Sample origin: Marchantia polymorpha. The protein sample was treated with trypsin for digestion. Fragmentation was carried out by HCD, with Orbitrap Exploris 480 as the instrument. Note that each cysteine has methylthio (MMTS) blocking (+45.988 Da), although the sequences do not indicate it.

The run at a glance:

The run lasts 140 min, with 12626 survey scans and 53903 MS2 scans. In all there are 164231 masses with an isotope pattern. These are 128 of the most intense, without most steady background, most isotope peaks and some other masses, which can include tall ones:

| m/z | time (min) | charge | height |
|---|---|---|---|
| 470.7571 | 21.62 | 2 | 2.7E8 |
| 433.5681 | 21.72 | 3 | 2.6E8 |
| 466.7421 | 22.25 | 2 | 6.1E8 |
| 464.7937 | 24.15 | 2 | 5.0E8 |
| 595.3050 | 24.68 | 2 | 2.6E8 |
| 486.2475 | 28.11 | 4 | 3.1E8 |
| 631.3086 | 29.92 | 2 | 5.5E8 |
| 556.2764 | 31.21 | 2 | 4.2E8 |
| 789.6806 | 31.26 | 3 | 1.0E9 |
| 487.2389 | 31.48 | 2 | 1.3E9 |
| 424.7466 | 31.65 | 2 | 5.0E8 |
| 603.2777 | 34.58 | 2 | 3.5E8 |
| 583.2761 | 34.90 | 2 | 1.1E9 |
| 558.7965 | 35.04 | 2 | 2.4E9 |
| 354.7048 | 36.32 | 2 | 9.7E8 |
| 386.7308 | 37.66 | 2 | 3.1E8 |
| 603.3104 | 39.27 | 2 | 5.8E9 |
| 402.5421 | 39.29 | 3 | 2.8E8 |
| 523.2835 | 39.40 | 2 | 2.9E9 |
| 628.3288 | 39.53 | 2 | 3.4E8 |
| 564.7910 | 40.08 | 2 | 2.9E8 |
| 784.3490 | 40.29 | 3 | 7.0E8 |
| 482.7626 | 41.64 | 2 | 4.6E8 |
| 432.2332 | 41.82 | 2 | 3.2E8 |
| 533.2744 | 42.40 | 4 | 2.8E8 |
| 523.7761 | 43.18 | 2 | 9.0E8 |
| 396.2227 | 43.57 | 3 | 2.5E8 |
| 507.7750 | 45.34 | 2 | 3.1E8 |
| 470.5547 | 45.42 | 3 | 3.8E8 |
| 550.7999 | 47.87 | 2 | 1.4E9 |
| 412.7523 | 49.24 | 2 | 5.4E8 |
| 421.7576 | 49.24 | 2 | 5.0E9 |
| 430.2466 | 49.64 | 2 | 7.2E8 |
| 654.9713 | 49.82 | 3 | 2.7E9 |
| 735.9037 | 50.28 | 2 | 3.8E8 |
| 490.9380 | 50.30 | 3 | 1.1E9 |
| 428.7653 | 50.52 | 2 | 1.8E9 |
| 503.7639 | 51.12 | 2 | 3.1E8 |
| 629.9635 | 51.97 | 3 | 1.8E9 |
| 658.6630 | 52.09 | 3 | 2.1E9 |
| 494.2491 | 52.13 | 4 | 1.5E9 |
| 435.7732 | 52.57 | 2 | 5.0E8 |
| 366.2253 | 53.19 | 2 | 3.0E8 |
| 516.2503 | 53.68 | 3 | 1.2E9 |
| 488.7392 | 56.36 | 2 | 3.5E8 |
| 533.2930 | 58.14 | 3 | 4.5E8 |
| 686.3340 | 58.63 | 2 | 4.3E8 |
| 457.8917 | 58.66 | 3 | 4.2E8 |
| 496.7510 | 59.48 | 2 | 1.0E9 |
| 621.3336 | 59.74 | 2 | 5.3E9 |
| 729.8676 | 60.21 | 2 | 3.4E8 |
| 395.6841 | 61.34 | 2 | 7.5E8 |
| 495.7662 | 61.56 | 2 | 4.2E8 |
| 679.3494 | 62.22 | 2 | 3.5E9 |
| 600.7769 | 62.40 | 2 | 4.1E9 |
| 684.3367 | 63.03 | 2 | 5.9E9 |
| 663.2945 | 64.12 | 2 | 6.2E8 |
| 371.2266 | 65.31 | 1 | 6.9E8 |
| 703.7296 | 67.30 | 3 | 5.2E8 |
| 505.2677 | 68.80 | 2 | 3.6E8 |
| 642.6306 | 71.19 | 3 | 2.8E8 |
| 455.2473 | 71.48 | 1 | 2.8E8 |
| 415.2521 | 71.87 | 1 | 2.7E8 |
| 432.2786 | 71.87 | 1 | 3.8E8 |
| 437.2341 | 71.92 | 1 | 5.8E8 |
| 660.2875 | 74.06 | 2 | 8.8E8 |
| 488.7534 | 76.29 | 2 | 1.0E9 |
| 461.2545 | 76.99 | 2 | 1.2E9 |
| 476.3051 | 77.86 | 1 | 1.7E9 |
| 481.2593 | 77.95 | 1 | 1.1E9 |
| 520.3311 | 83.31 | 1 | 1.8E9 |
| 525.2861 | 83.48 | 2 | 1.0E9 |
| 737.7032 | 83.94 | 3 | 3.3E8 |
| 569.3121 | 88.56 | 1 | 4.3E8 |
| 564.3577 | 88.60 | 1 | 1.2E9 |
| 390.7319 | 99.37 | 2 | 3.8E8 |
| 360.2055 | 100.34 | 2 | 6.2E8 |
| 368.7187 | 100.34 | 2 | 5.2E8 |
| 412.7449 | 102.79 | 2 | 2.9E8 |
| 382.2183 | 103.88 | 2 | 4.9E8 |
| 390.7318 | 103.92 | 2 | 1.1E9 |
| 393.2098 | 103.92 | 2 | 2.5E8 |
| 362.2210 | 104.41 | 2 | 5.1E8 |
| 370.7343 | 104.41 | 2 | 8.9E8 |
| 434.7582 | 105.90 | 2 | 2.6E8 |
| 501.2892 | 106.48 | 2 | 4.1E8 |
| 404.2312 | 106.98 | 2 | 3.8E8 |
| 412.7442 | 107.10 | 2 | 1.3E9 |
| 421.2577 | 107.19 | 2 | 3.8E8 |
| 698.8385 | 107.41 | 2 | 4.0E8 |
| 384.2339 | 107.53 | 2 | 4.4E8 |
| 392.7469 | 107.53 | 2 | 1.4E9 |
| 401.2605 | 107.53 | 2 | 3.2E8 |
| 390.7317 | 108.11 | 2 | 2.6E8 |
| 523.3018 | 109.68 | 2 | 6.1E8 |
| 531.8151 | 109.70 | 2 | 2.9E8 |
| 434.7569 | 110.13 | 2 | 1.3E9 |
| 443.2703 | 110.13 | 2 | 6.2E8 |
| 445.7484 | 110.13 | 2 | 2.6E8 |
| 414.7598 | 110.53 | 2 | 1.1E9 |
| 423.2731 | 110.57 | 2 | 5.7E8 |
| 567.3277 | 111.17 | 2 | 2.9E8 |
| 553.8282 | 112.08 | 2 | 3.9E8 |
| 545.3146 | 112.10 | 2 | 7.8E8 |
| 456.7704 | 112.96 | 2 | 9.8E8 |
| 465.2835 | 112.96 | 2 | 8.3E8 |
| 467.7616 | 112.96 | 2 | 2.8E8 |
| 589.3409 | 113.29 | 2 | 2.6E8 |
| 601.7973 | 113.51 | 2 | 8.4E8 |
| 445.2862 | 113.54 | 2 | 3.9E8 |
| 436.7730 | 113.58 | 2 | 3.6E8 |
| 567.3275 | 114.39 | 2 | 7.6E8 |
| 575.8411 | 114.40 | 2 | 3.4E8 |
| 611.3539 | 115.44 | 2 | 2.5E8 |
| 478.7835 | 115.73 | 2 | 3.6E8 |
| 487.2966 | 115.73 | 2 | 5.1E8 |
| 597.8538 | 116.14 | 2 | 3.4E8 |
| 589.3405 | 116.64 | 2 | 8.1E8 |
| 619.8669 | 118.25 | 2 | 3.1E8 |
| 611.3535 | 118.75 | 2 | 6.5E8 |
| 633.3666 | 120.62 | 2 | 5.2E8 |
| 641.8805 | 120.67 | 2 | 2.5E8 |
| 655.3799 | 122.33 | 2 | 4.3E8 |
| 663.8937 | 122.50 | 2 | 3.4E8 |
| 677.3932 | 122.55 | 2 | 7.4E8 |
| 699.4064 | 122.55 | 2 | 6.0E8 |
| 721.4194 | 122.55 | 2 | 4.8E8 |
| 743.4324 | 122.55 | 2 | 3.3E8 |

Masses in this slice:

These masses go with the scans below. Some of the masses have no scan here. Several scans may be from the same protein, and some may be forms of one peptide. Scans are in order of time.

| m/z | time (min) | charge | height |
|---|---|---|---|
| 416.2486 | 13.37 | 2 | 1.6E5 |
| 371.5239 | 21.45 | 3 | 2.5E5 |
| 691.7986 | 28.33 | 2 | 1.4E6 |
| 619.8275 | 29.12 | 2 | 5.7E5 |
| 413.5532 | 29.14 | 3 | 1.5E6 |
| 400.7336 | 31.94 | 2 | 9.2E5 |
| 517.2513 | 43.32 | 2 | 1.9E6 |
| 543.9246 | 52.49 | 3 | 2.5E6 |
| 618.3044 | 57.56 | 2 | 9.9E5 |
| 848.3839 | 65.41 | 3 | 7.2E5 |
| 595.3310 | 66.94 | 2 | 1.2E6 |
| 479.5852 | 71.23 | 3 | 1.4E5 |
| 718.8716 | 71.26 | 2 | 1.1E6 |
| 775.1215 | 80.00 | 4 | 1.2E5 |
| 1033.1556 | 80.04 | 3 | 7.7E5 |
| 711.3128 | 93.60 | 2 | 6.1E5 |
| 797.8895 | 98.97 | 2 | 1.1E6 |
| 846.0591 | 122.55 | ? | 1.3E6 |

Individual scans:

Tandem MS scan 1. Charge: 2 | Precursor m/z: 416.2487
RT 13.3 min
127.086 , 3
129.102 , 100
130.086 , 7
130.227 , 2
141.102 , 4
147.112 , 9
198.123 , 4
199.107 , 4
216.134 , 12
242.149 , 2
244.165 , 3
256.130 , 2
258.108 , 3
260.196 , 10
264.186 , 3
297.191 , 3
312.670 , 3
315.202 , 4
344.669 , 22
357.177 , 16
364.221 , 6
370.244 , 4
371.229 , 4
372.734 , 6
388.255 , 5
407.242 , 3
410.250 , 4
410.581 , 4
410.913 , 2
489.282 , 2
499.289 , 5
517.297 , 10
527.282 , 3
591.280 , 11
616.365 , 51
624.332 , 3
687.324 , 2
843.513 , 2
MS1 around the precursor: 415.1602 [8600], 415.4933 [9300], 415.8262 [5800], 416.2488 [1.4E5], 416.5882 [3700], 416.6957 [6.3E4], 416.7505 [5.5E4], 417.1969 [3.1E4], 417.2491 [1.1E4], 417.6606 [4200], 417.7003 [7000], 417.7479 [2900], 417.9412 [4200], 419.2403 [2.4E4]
Peak identities:
- y1-H2O, 129.102
- y1-NH3, 130.086
- y1, 147.112
- b2-H2O, 198.123
- b2-NH3, 199.107
- b2, 216.134
- internal QL, 242.149
- internal EQ, 258.108
- y2, 260.196
- b3-H2O, 297.191
- b3, 315.202
- internal VEQ, 357.177
- y6-NH3 2+, 364.221
- y3-H2O, 370.244
- y3-NH3, 371.229
- y6 2+, 372.734
- y3, 388.255
- p-H2O 2+, 407.242
- y4-H2O, 499.289
- y4, 517.297
- y5, 616.365
Interpretation: SKVEQLK, probability 90%

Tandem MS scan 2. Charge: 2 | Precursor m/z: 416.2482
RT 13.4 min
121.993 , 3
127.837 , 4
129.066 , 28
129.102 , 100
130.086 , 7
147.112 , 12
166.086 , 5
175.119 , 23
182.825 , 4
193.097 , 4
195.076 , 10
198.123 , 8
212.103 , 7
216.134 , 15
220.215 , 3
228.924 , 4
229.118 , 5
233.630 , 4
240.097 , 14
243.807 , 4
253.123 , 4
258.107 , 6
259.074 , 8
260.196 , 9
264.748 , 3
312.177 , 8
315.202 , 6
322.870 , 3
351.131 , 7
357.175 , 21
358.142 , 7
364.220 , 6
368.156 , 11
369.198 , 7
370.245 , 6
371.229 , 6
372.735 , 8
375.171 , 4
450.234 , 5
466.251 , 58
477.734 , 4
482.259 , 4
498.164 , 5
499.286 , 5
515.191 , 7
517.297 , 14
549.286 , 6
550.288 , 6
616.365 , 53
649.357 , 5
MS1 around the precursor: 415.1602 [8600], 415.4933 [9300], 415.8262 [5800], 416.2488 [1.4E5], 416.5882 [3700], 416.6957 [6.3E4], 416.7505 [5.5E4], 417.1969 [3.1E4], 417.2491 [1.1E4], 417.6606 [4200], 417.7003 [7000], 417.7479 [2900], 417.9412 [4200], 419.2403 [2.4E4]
Same precursor as scan 1 and at about the same time. The peaks in common include that scan's b2, b3, y1, y2, y4, y5 and y6 2+.
Peak identities:
- y1-H2O, 129.102
- y1-NH3, 130.086
- y1, 147.112
- b2-H2O, 198.123
- b2, 216.134
- y2, 260.196
- b3, 315.202
- internal VEQ, 357.175
- y6-NH3 2+, 364.220
- y3-H2O, 370.245
- y3-NH3, 371.229
- y6 2+, 372.735
- y4-H2O, 499.286
- y4, 517.297
- y5, 616.365
Interpretation: SKVEQLK, probability 90%

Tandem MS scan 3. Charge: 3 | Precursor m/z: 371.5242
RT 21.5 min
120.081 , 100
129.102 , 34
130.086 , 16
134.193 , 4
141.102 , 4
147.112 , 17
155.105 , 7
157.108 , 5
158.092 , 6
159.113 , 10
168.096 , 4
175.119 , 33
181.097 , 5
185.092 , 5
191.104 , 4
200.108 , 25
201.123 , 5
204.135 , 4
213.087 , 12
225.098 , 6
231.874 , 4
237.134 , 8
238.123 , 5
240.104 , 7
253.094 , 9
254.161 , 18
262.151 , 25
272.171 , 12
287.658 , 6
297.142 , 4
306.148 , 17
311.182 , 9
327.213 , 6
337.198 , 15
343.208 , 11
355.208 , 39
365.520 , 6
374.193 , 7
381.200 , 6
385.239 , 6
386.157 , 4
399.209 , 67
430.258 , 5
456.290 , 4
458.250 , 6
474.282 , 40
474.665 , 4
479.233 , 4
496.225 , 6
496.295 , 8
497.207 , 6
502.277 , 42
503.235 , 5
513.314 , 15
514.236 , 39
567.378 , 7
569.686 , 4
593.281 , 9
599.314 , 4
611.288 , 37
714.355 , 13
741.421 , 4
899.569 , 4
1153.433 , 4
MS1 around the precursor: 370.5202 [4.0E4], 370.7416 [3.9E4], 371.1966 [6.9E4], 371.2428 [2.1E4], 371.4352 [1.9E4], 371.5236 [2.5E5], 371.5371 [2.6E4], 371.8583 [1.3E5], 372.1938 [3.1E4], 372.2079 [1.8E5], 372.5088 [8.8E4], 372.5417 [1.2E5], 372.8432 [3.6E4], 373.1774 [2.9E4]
Peak identities:
- Imm-F, 120.081
- y1-H2O, 157.108
- y1-NH3, 158.092
- y1, 175.119
- internal PD-CO, 185.092
- y3-H2O 2+, 191.104
- y3 2+, 200.108
- internal PD, 213.087
- internal HS, 225.098
- b2-NH3, 237.134
- internal DH, 253.094
- b2, 254.161
- y2, 262.151
- y5-H2O 2+, 297.142
- y5 2+, 306.148
- a3, 327.213
- b3-H2O, 337.198
- b3, 355.208
- p-H2O 3+, 365.520
- y3-H2O, 381.200
- y3, 399.209
- a4, 474.282
- y4-H2O, 496.225
- y4-NH3, 497.207
- b4, 502.277
- y4, 514.236
- y5-H2O, 593.281
- y5, 611.288
- b6, 714.355
Interpretation: RPTFPDHSR, probability 99%
From: Eukaryotic translation initiation factor 3 subunit C (AXG93_1247s1120, A0A176WN22)
Probably co-isolated: VHHEVGLAPR (3+, m/z 372.21): y2 272.171, y3 343.208, b3 374.193, y4 456.290, b4 503.235, y5 513.314, y7 741.421

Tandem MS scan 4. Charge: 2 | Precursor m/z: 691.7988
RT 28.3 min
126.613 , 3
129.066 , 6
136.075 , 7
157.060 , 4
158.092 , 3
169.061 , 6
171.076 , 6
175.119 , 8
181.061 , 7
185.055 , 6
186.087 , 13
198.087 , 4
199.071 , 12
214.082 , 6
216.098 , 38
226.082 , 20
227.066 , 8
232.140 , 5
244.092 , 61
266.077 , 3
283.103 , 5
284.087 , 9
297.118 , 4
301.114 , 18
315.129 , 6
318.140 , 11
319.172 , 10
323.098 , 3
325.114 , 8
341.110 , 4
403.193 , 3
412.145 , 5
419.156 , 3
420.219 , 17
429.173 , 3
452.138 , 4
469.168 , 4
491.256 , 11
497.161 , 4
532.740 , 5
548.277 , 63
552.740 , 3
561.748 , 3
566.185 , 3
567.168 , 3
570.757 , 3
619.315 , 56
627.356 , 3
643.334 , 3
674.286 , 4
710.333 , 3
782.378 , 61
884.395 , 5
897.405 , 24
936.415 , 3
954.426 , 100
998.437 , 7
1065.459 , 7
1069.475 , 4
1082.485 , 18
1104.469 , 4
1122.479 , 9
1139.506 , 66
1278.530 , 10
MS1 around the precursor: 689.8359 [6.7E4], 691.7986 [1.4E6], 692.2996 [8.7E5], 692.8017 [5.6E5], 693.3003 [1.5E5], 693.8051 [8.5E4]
Peak identities:
- internal AG, 129.066
- Imm-Y, 136.075
- y1-NH3, 158.092
- y1, 175.119
- internal GQ, 186.087
- a2, 216.098
- b2-H2O, 226.082
- b2-NH3, 227.066
- y2, 232.140
- b2, 244.092
- b3-H2O, 283.103
- b3-NH3, 284.087
- internal EGQ-H2O, 297.118
- b3, 301.114
- internal EGQ, 315.129
- y3, 319.172
- y4-NH3, 403.193
- b4-NH3, 412.145
- y4, 420.219
- b4, 429.173
- b5-NH3, 469.168
- y5, 491.256
- y11-H2O 2+, 532.740
- y6, 548.277
- y12-NH3 2+, 561.748
- y7, 619.315
- y8, 782.378
- y9, 897.405
- y10-H2O, 936.415
- y10, 954.426
- y11-NH3, 1065.459
- y11, 1082.485
- y12-NH3, 1122.479
- y12, 1139.506
Interpretation: NEGQGDYAGATSGR, probability 99%
From: Eukaryotic translation initiation factor 3 subunit C (AXG93_1247s1120, A0A176WN22)

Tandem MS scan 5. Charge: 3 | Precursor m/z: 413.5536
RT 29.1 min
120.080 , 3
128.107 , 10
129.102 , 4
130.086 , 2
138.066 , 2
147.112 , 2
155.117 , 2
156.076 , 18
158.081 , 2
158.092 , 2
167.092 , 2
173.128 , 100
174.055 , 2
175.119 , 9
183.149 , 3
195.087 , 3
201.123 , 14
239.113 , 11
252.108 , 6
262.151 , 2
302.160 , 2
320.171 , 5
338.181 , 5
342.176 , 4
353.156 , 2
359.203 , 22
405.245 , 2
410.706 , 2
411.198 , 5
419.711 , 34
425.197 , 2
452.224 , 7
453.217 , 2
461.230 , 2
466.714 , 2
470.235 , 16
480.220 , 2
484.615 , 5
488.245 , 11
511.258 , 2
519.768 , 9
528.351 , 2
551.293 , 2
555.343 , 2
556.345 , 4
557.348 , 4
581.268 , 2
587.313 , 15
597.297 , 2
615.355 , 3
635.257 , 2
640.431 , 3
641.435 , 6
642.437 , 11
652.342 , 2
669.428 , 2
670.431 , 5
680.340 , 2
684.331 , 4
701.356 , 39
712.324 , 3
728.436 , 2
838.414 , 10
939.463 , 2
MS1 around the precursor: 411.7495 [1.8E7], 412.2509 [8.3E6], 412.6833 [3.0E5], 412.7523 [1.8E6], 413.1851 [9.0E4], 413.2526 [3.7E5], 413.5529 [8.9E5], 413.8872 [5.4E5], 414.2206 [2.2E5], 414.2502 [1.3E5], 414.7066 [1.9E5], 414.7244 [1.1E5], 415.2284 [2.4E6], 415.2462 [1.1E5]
Peak identities:
- y1-NH3, 158.092
- a2, 173.128
- y1, 175.119
- b2, 201.123
- internal TH, 239.113
- internal HN, 252.108
- y2, 262.151
- internal VTH-H2O, 320.171
- internal VTH, 338.181
- y3-NH3, 342.176
- internal THN, 353.156
- y3, 359.203
- y7-H2O 2+, 410.706
- y7-NH3 2+, 411.198
- y7 2+, 419.711
- internal VTHN, 452.224
- y8-H2O 2+, 461.230
- y8 2+, 470.235
- internal HNVE, 480.220
- y4, 488.245
- y9-NH3 2+, 511.258
- y9 2+, 519.768
- y5, 587.313
- b6, 652.342
- y6-NH3, 684.331
- y6, 701.356
- y7, 838.414
- y8, 939.463
Interpretation: SIVTHNVEPSR, probability 99%
From: Eukaryotic translation initiation factor 3 subunit C (AXG93_1247s1120, A0A176WN22)

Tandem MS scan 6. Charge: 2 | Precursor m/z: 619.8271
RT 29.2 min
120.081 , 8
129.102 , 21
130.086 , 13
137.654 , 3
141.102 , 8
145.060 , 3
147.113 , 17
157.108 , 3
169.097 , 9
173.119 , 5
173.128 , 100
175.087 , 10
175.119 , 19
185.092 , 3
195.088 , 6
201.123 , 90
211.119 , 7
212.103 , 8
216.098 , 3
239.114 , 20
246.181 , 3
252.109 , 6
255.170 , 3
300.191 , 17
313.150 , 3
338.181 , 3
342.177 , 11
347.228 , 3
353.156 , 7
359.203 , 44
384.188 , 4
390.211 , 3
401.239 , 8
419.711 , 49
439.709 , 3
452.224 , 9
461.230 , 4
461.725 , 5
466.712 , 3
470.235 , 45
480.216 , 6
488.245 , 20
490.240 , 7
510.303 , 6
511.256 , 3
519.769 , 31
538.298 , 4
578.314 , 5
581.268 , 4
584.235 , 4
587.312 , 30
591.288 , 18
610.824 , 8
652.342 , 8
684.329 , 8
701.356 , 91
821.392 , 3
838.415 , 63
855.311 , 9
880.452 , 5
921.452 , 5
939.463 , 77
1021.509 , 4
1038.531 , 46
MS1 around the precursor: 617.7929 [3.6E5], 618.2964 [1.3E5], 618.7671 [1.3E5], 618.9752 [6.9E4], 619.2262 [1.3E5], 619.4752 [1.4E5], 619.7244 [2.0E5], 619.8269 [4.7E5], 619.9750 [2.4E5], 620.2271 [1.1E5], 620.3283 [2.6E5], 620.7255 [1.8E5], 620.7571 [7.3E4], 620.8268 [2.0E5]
The same neutral mass as scan 5, in a different charge state and at about the same time. The peaks in common include that scan's y4, y5, y6, y7, y7 2+, y8, y8 2+ and y9 2+.
Peak identities:
- y1-H2O, 157.108
- a2, 173.128
- y1, 175.119
- internal PS, 185.092
- b2, 201.123
- internal TH-CO, 211.119
- internal TH, 239.114
- internal HN, 252.109
- b3, 300.191
- internal VTH, 338.181
- y3-NH3, 342.177
- internal THN, 353.156
- y3, 359.203
- b4, 401.239
- y7 2+, 419.711
- internal VTHN, 452.224
- y8-H2O 2+, 461.230
- y8-NH3 2+, 461.725
- y8 2+, 470.235
- internal HNVE, 480.216
- y4, 488.245
- a5, 510.303
- y9-NH3 2+, 511.256
- y9 2+, 519.769
- b5, 538.298
- y5, 587.312
- p-H2O 2+, 610.824
- b6, 652.342
- y6-NH3, 684.329
- y6, 701.356
- y7-NH3, 821.392
- y7, 838.415
- b8, 880.452
- y8-H2O, 921.452
- y8, 939.463
- y9-NH3, 1021.509
- y9, 1038.531
Interpretation: SIVTHNVEPSR, probability 99%
From: Eukaryotic translation initiation factor 3 subunit C (AXG93_1247s1120, A0A176WN22)

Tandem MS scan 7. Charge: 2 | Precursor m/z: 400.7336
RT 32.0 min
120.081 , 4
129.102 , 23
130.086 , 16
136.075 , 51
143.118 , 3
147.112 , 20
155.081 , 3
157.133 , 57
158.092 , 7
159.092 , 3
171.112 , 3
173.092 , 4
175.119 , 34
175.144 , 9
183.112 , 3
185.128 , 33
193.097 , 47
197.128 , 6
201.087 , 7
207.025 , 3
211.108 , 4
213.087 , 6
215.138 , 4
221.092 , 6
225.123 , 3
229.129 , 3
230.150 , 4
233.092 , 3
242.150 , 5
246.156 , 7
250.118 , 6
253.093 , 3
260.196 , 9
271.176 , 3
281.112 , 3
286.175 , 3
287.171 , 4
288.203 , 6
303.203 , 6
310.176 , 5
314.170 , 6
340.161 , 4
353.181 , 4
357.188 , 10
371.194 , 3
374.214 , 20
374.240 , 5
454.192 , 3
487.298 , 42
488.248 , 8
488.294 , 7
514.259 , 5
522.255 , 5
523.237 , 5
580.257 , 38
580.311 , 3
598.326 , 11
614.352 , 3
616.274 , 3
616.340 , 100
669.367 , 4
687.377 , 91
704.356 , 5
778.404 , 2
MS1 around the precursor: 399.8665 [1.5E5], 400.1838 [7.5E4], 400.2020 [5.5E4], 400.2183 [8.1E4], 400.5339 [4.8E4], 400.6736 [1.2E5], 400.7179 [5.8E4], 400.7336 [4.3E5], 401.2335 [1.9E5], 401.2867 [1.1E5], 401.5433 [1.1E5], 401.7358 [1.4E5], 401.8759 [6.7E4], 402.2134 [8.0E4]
Peak identities:
- a2, 157.133
- y1-NH3, 158.092
- internal AE-CO, 173.092
- y1, 175.119
- b2, 185.128
- internal AE, 201.087
- y2-NH3, 229.129
- internal IQ, 242.150
- y2, 246.156
- a3, 286.175
- b3, 314.170
- internal EIQ-H2O, 353.181
- y3-NH3, 357.188
- internal EIQ, 371.194
- y3, 374.214
- y4, 487.298
- y5-H2O, 598.326
- y5, 616.340
- y6-H2O, 669.367
- y6, 687.377
Interpretation: LAEIQAR, probability 99%
From: Eukaryotic translation initiation factor 3 subunit C (AXG93_1247s1120, A0A176WN22)

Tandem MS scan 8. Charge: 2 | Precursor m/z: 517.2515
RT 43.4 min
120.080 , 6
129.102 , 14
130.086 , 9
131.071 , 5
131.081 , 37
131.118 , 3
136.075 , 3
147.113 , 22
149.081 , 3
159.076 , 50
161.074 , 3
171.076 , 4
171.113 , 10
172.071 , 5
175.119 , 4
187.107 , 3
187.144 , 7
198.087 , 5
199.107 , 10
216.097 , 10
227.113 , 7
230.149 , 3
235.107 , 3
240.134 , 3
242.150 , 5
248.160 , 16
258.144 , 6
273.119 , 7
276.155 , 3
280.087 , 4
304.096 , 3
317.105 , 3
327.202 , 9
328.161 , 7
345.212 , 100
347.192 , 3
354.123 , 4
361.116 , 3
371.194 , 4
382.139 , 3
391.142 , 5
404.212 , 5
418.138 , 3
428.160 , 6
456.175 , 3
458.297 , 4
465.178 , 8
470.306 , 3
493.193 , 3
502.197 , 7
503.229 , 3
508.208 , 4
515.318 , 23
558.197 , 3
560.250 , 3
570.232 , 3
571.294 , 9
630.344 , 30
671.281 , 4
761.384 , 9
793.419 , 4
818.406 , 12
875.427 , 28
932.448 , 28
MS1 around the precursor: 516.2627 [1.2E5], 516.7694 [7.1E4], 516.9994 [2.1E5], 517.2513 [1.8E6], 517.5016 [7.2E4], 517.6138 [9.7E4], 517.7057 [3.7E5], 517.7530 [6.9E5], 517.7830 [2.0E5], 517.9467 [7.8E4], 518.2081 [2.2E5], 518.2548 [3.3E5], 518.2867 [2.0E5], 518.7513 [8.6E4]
Peak identities:
- y1-H2O, 129.102
- y1-NH3, 130.086
- a2, 131.081
- y1, 147.113
- b2, 159.076
- internal GL, 171.113
- internal GGG, 172.071
- b3-H2O, 198.087
- internal PT, 199.107
- b3, 216.097
- y2-H2O, 230.149
- y2, 248.160
- b4, 273.119
- internal GMD, 304.096
- y3-H2O, 327.202
- y3, 345.212
- internal GGMD, 361.116
- y4, 458.297
- y5, 515.318
- b7-H2O, 558.197
- y6, 630.344
- b8-H2O, 671.281
- y7, 761.384
- y8, 818.406
- y9, 875.427
- y10, 932.448
Interpretation: TGGGMDGLPTK, probability 99%
From: Eukaryotic translation initiation factor 3 subunit C (AXG93_1247s1120, A0A176WN22)

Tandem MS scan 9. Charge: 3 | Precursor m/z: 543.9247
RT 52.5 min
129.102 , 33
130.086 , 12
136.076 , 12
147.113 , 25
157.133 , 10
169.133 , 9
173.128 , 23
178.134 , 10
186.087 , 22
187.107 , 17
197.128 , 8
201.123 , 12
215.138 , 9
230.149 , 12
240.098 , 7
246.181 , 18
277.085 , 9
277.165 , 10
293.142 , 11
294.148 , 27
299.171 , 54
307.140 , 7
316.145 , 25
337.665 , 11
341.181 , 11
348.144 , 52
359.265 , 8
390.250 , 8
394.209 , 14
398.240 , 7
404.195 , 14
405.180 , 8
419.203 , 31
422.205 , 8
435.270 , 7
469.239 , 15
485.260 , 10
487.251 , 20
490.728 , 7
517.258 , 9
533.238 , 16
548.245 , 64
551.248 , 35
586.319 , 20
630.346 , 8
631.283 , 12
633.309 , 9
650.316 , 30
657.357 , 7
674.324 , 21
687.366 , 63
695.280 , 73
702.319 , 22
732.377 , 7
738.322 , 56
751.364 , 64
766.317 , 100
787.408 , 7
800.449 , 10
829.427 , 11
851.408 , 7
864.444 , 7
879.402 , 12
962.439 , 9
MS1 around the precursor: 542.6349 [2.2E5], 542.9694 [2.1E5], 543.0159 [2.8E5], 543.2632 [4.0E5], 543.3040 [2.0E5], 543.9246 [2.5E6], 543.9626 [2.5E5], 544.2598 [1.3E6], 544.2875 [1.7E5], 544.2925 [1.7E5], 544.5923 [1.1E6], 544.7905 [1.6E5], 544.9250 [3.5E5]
Peak identities:
- y1-H2O, 129.102
- y1-NH3, 130.086
- y1, 147.113
- internal TV-CO, 173.128
- internal LT-H2O, 197.128
- internal TV, 201.123
- internal LT, 215.138
- y2-CH4SO, 230.149
- internal EM[Oxidation], 277.085
- y2, 294.148
- b5 2+, 348.144
- y3-H2O, 404.195
- y3-NH3, 405.180
- b3, 419.203
- y3, 422.205
- y4-CH4SO, 487.251
- b8 2+, 490.728
- y4-H2O, 533.238
- b4, 548.245
- y4, 551.248
- y5-CH4SO, 586.319
- b5-CH4SO, 631.283
- y5, 650.316
- y6-CH4SO, 687.366
- b5, 695.280
- b6-CH4SO, 702.319
- a6, 738.322
- y6, 751.364
- b6, 766.317
- y7-CH4SO, 800.449
- a7, 851.408
- y7, 864.444
- b7, 879.402
- b8-H2O, 962.439
Interpretation: RFDEM[Oxidation]ALTVEQM[Oxidation]K, probability 99%
From: Eukaryotic translation initiation factor 3 subunit C (AXG93_1247s1120, A0A176WN22)

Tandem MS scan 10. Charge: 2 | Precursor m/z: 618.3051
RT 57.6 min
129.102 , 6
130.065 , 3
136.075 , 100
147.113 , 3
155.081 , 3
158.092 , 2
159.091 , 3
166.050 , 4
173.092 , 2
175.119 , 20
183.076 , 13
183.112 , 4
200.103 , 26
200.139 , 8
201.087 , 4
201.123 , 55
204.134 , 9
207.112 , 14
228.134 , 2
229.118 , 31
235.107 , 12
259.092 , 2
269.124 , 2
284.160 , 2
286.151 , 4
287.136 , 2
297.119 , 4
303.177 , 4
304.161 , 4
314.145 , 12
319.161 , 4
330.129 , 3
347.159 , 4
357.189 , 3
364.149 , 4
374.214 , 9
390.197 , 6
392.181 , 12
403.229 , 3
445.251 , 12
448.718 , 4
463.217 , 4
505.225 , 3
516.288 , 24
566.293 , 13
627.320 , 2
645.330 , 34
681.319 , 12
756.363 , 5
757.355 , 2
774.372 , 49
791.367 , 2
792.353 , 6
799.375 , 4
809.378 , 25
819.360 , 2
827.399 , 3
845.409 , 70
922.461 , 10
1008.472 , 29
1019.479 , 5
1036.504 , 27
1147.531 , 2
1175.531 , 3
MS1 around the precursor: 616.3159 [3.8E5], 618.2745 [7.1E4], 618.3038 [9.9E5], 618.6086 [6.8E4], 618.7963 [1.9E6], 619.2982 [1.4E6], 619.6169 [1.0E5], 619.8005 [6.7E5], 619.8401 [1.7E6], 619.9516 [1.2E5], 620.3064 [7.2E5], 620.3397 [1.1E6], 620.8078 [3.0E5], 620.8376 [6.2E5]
Peak identities:
- Imm-Y, 136.075
- y1-NH3, 158.092
- y1, 175.119
- b2-NH3, 183.076
- b2, 200.103
- a3, 286.151
- y2-NH3, 287.136
- b3-NH3, 297.119
- y2, 304.161
- b3, 314.145
- internal YVE, 392.181
- y3, 403.229
- y4, 566.293
- y5, 681.319
- y6-H2O, 791.367
- y6-NH3, 792.353
- y6, 809.378
- y7, 922.461
- y8-NH3, 1019.479
- y8, 1036.504
- y9-NH3, 1147.531
Interpretation: AQNIQDYVER, probability 99%
From: Eukaryotic translation initiation factor 3 subunit C (AXG93_1247s1120, A0A176WN22)

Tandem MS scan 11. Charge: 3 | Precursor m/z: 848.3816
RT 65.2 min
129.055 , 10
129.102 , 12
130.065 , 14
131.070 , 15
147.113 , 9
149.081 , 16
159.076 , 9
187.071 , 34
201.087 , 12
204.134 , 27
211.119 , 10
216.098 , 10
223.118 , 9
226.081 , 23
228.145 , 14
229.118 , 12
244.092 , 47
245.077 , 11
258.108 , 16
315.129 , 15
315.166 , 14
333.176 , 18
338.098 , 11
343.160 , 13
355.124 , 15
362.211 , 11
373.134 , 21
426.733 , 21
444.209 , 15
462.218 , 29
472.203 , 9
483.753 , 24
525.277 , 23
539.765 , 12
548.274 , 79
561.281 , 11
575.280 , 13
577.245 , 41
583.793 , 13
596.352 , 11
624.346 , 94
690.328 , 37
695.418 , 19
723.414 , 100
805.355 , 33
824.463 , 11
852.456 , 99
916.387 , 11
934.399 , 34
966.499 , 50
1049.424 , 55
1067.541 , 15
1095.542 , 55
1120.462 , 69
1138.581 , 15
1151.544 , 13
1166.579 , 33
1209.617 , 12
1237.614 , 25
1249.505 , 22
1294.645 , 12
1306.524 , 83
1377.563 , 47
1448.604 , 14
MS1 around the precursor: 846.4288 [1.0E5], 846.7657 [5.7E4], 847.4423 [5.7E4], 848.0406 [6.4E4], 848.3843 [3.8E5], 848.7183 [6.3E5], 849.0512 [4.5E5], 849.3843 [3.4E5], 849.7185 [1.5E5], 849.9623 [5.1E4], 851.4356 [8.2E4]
Peak identities:
- y1-H2O, 129.102
- y1, 147.113
- internal GE-CO, 159.076
- internal GE, 187.071
- internal EA, 201.087
- y2, 204.134
- b2-NH3, 211.119
- internal EN-CO, 216.098
- internal EN-H2O, 226.081
- b2, 228.145
- internal VE, 229.118
- internal EN, 244.092
- internal DE, 245.077
- internal AGE, 258.108
- internal NEA, 315.129
- y3-H2O, 315.166
- y3, 333.176
- internal VEN, 343.160
- internal ENE-H2O, 355.124
- b7 2+, 362.211
- internal ENE, 373.134
- b8 2+, 426.733
- y4-H2O, 444.209
- y4, 462.218
- internal VENE, 472.203
- b9 2+, 483.753
- b5, 525.277
- b10-NH3 2+, 539.765
- b10 2+, 548.274
- b11-NH3 2+, 575.280
- y5, 577.245
- b11 2+, 583.793
- a6, 596.352
- b6, 624.346
- y6, 690.328
- a7, 695.418
- b7, 723.414
- y7, 805.355
- a8, 824.463
- b8, 852.456
- y8-H2O, 916.387
- y8, 934.399
- b9, 966.499
- y9, 1049.424
- a10, 1067.541
- b10, 1095.542
- y10, 1120.462
- a11, 1138.581
- b11, 1166.579
- a12, 1209.617
- b12, 1237.614
- y11, 1249.505
- b13, 1294.645
- y12, 1306.524
- y13, 1377.563
- y14, 1448.604
Interpretation: ARPEAVVENEAAGEADEDLDEEGK, probability 99%
From: Eukaryotic translation initiation factor 3 subunit C (AXG93_1247s1120, A0A176WN22)

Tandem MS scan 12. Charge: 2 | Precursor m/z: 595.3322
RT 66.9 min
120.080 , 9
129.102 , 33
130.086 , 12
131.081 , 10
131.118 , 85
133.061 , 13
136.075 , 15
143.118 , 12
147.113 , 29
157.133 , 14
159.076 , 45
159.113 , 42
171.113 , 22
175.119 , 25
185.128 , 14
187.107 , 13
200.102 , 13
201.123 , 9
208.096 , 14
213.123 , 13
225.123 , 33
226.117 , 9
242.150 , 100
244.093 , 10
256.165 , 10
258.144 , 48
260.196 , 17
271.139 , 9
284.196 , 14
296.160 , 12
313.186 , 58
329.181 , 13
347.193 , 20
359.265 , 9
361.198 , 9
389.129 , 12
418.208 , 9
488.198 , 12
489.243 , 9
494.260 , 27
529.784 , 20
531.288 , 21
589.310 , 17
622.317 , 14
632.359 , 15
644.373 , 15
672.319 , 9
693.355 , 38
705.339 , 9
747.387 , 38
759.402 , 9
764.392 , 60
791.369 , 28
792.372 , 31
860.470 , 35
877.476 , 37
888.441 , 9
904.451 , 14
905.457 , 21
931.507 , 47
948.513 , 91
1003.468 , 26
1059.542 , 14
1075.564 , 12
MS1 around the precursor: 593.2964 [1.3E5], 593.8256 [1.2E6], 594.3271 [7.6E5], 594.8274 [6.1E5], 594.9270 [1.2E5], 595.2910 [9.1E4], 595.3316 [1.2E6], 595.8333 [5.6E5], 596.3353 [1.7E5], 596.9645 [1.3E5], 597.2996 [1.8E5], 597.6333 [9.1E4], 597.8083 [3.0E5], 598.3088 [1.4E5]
Peak identities:
- Imm-F, 120.080
- y1-H2O, 129.102
- y1-NH3, 130.086
- y1, 147.113
- internal AL-CO, 157.133
- internal AL, 185.128
- internal QA, 200.102
- b2-NH3, 225.123
- b2, 242.150
- internal ALA, 256.165
- y2-H2O, 258.144
- internal AAQ, 271.139
- b3-NH3, 296.160
- b3, 313.186
- y3-H2O, 329.181
- y3, 347.193
- internal AAQF, 418.208
- y4, 494.260
- y10-H2O 2+, 529.784
- y5, 622.317
- y6, 693.355
- y7, 764.392
- y8, 877.476
- y9, 948.513
- y10-NH3, 1059.542
Interpretation: LQALAAQFAEK, probability 99%
From: Eukaryotic translation initiation factor 3 subunit C (AXG93_1247s1120, A0A176WN22)
Probably co-isolated: TGVALDSDAVLK (2+, m/z 594.83): b2 159.076, y2 260.196, y3 359.265, y6 632.359, y7 747.387, y8 860.470, y9 931.507

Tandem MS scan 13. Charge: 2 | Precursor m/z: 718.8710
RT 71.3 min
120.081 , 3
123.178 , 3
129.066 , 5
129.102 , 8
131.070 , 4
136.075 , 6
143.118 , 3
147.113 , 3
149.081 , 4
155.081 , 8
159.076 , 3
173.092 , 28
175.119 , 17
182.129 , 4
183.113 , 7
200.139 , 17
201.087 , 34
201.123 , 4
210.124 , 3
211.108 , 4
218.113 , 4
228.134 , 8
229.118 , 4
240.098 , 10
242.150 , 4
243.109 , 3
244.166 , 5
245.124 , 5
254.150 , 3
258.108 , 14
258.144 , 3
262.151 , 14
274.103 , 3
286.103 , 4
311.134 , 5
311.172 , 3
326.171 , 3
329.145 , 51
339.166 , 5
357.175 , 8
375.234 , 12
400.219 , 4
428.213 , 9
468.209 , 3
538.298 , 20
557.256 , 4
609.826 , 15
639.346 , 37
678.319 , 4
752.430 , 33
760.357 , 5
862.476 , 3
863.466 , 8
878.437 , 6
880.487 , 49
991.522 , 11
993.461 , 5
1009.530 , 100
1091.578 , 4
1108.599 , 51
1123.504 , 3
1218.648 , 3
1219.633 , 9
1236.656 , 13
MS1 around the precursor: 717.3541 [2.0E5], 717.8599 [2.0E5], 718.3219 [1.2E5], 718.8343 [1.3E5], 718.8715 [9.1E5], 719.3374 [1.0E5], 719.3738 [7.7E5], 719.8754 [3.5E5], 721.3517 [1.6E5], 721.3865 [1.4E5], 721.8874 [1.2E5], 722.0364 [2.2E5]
Peak identities:
- Imm-Y, 136.075
- a2, 173.092
- y1, 175.119
- internal LS-H2O, 183.113
- internal QV-CO, 200.139
- b2, 201.087
- internal LS, 201.123
- internal VE-H2O, 211.108
- internal QV, 228.134
- internal VE, 229.118
- internal EQ-H2O, 240.098
- internal QL, 242.150
- y2-NH3, 245.124
- internal EQ, 258.108
- y2, 262.151
- b3-H2O, 311.134
- b3, 329.145
- internal EQV-H2O, 339.166
- internal EQV, 357.175
- y3, 375.234
- a4, 400.219
- b4, 428.213
- y4, 538.298
- b5, 557.256
- y10-H2O 2+, 609.826
- y5, 639.346
- y6, 752.430
- y7-H2O, 862.476
- y7-NH3, 863.466
- y7, 880.487
- y8-H2O, 991.522
- y8, 1009.530
- y9-NH3, 1091.578
- y9, 1108.599
- y10-H2O, 1218.648
- y10-NH3, 1219.633
- y10, 1236.656
Interpretation: AEQVEQLTYLSR, probability 99%
From: Eukaryotic translation initiation factor 3 subunit C (AXG93_1247s1120, A0A176WN22)

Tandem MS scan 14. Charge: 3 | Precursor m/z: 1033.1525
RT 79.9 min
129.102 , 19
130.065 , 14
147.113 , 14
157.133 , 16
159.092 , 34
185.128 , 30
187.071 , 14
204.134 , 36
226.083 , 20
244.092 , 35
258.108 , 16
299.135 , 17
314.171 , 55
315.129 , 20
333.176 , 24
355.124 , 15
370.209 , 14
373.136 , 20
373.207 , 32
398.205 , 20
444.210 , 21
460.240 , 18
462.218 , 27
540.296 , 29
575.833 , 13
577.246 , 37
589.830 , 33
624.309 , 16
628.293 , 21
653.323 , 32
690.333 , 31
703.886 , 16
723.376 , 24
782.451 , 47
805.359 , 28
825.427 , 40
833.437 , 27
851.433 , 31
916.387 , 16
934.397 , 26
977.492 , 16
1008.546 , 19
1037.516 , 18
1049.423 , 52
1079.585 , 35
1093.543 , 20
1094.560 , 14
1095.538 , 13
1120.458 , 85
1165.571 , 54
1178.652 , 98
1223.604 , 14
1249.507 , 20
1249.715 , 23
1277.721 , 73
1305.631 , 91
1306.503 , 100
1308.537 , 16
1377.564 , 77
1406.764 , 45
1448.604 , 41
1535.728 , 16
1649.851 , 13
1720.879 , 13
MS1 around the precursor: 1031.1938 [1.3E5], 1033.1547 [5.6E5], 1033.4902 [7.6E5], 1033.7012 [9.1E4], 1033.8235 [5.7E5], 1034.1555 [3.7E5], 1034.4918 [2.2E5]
Compared with scan 11, the neutral mass is about 554.31 Da heavier. Shared peaks include that scan's y6, y7, y8, y9, y10, y11, y13 and y14. Moved by the same mass: that scan's b2 to 782.451 (b7 here), b5 to 1079.585 (b10 here), b6 to 1178.652 (b11 here), b7 to 1277.721 (b12 here), b8 to 1406.764 (b13 here).
Peak identities:
- y1-H2O, 129.102
- y1, 147.113
- a2, 157.133
- b2, 185.128
- internal GE, 187.071
- y2, 204.134
- internal EN-H2O, 226.083
- internal EN, 244.092
- internal AGE, 258.108
- b3, 314.171
- internal NEA, 315.129
- y3, 333.176
- internal ENE-H2O, 355.124
- internal ENE, 373.136
- y4-H2O, 444.210
- y4, 462.218
- b10 2+, 540.296
- y5, 577.246
- b11 2+, 589.830
- y6, 690.333
- b13 2+, 703.886
- b7, 782.451
- y7, 805.359
- b15 2+, 825.427
- y8-H2O, 916.387
- y8, 934.397
- b9, 1008.546
- y9, 1049.423
- b10, 1079.585
- y10, 1120.458
- b11, 1178.652
- y11, 1249.507
- b12, 1277.721
- y13, 1377.564
- b13, 1406.764
- y14, 1448.604
- b15, 1649.851
- b16, 1720.879
Interpretation: LAEIQARPEAVVENEAAGEADEDLDEEGK, probability 99%
From: Eukaryotic translation initiation factor 3 subunit C (AXG93_1247s1120, A0A176WN22)

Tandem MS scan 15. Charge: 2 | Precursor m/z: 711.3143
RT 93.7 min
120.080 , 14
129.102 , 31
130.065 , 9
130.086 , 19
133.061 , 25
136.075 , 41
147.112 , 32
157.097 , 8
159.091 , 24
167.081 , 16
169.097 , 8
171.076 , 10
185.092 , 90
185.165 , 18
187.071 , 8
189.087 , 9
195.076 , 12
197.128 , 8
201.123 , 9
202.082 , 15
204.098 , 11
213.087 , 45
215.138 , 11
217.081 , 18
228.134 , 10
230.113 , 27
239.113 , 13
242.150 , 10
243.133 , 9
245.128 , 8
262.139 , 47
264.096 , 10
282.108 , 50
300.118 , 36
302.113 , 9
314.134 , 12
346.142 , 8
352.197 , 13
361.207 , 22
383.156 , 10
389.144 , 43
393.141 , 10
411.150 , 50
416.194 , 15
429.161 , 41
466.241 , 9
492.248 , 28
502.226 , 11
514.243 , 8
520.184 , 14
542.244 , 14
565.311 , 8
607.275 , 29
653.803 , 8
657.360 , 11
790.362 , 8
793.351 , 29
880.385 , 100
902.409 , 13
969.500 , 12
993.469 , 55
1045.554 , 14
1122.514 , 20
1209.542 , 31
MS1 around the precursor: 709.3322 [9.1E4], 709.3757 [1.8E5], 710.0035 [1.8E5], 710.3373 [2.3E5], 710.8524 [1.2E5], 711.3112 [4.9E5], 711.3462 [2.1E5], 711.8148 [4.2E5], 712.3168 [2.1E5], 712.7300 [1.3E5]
Peak identities:
- y1-H2O, 129.102
- y1-NH3, 130.086
- y1, 147.112
- Imm-W, 159.091
- a2, 185.092
- internal SE-CO, 189.087
- b2-H2O, 195.076
- internal IS, 201.123
- b2, 213.087
- internal EI-CO, 215.138
- internal SE, 217.081
- internal EI, 243.133
- y2, 262.139
- b3-H2O, 282.108
- b3, 300.118
- internal WD, 302.113
- internal PSE, 314.134
- internal DMV, 346.142
- y3, 361.207
- internal SWD, 389.144
- b4-H2O, 411.150
- b4, 429.161
- y4, 492.248
- internal ISWD, 502.226
- internal SWDM, 520.184
- b5, 542.244
- y5, 607.275
- y11 2+, 653.803
- y6, 793.351
- y7, 880.385
- y8, 993.469
- y9, 1122.514
- y10, 1209.542
Interpretation: DPSEISWDMVDK, probability 99%
From: Eukaryotic translation initiation factor 3 subunit C (AXG93_1247s1120, A0A176WN22)

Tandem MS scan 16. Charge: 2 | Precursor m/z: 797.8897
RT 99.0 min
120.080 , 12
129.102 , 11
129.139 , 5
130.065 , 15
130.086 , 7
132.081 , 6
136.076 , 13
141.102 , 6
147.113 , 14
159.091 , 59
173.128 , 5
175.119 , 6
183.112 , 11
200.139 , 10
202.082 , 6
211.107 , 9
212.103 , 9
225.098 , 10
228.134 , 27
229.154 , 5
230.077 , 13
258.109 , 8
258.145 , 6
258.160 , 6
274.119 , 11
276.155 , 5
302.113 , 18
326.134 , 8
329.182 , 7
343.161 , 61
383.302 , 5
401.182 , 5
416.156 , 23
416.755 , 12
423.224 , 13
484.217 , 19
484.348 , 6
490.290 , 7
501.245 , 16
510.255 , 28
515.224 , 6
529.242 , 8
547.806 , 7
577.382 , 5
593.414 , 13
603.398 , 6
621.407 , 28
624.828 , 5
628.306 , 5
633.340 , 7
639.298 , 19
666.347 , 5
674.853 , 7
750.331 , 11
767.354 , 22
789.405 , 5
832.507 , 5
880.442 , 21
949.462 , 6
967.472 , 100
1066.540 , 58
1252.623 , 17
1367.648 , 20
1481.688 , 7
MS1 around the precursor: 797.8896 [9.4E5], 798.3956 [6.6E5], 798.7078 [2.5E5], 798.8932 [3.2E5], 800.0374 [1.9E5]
Peak identities:
- Imm-F, 120.080
- y1-H2O, 129.102
- y1-NH3, 130.086
- y1, 147.113
- Imm-W, 159.091
- a2, 200.139
- internal ND-CO, 202.082
- b2-NH3, 211.107
- b2, 228.134
- internal ND, 230.077
- internal QE, 258.109
- y2-H2O, 258.145
- internal DW-CO, 274.119
- y2, 276.155
- internal DW, 302.113
- b3-NH3, 326.134
- internal SLQ, 329.182
- b3, 343.161
- internal DWV, 401.182
- internal NDW, 416.156
- y3, 423.224
- a4, 501.245
- y4, 510.255
- internal NDWV, 515.224
- b4, 529.242
- b5, 628.306
- y5, 639.298
- y6-NH3, 750.331
- y6, 767.354
- y7, 880.442
- y8-H2O, 949.462
- y8, 967.472
- y9, 1066.540
- y10, 1252.623
- y11, 1367.648
- y12, 1481.688
Interpretation: INDWVSLQESFEK, probability 99%
From: Eukaryotic translation initiation factor 3 subunit C (AXG93_1247s1120, A0A176WN22)

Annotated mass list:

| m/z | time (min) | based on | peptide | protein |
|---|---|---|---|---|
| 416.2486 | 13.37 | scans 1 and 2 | SKVEQLK | - |
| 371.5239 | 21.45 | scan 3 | RPTFPDHSR | Eukaryotic translation initiation factor 3 subunit C (A0A176WN22) |
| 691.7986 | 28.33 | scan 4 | NEGQGDYAGATSGR | Eukaryotic translation initiation factor 3 subunit C (A0A176WN22) |
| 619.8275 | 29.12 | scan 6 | SIVTHNVEPSR | Eukaryotic translation initiation factor 3 subunit C (A0A176WN22) |
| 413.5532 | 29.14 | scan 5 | SIVTHNVEPSR | Eukaryotic translation initiation factor 3 subunit C (A0A176WN22) |
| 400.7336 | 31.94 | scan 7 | LAEIQAR | Eukaryotic translation initiation factor 3 subunit C (A0A176WN22) |
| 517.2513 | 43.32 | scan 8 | TGGGMDGLPTK | Eukaryotic translation initiation factor 3 subunit C (A0A176WN22) |
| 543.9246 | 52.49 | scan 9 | RFDEM[Oxidation]ALTVEQM[Oxidation]K | Eukaryotic translation initiation factor 3 subunit C (A0A176WN22) |
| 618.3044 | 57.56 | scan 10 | AQNIQDYVER | Eukaryotic translation initiation factor 3 subunit C (A0A176WN22) |
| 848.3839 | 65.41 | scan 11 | ARPEAVVENEAAGEADEDLDEEGK | Eukaryotic translation initiation factor 3 subunit C (A0A176WN22) |
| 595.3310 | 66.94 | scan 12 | LQALAAQFAEK | Eukaryotic translation initiation factor 3 subunit C (A0A176WN22) |
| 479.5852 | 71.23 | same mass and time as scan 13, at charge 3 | AEQVEQLTYLSR | Eukaryotic translation initiation factor 3 subunit C (A0A176WN22) |
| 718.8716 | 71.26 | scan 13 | AEQVEQLTYLSR | Eukaryotic translation initiation factor 3 subunit C (A0A176WN22) |
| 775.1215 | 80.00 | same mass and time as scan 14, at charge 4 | LAEIQARPEAVVENEAAGEADEDLDEEGK | Eukaryotic translation initiation factor 3 subunit C (A0A176WN22) |
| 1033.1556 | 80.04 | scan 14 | LAEIQARPEAVVENEAAGEADEDLDEEGK | Eukaryotic translation initiation factor 3 subunit C (A0A176WN22) |
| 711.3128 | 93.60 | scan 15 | DPSEISWDMVDK | Eukaryotic translation initiation factor 3 subunit C (A0A176WN22) |
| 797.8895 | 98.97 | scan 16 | INDWVSLQESFEK | Eukaryotic translation initiation factor 3 subunit C (A0A176WN22) |
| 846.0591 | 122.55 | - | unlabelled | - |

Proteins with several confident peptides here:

- Scans 3, 4, 5, 6, 7, 8, 9, 10, 11, 12, 13, 14, 15 and 16: 13 peptides of Eukaryotic translation initiation factor 3 subunit C (AXG93_1247s1120, A0A176WN22). These scans cover residues 70-82, 87-99, 244-255, 272-283, 407-416, 448-476, 500-508, 799-820, 836-846 and 849-862 of its 981 residues.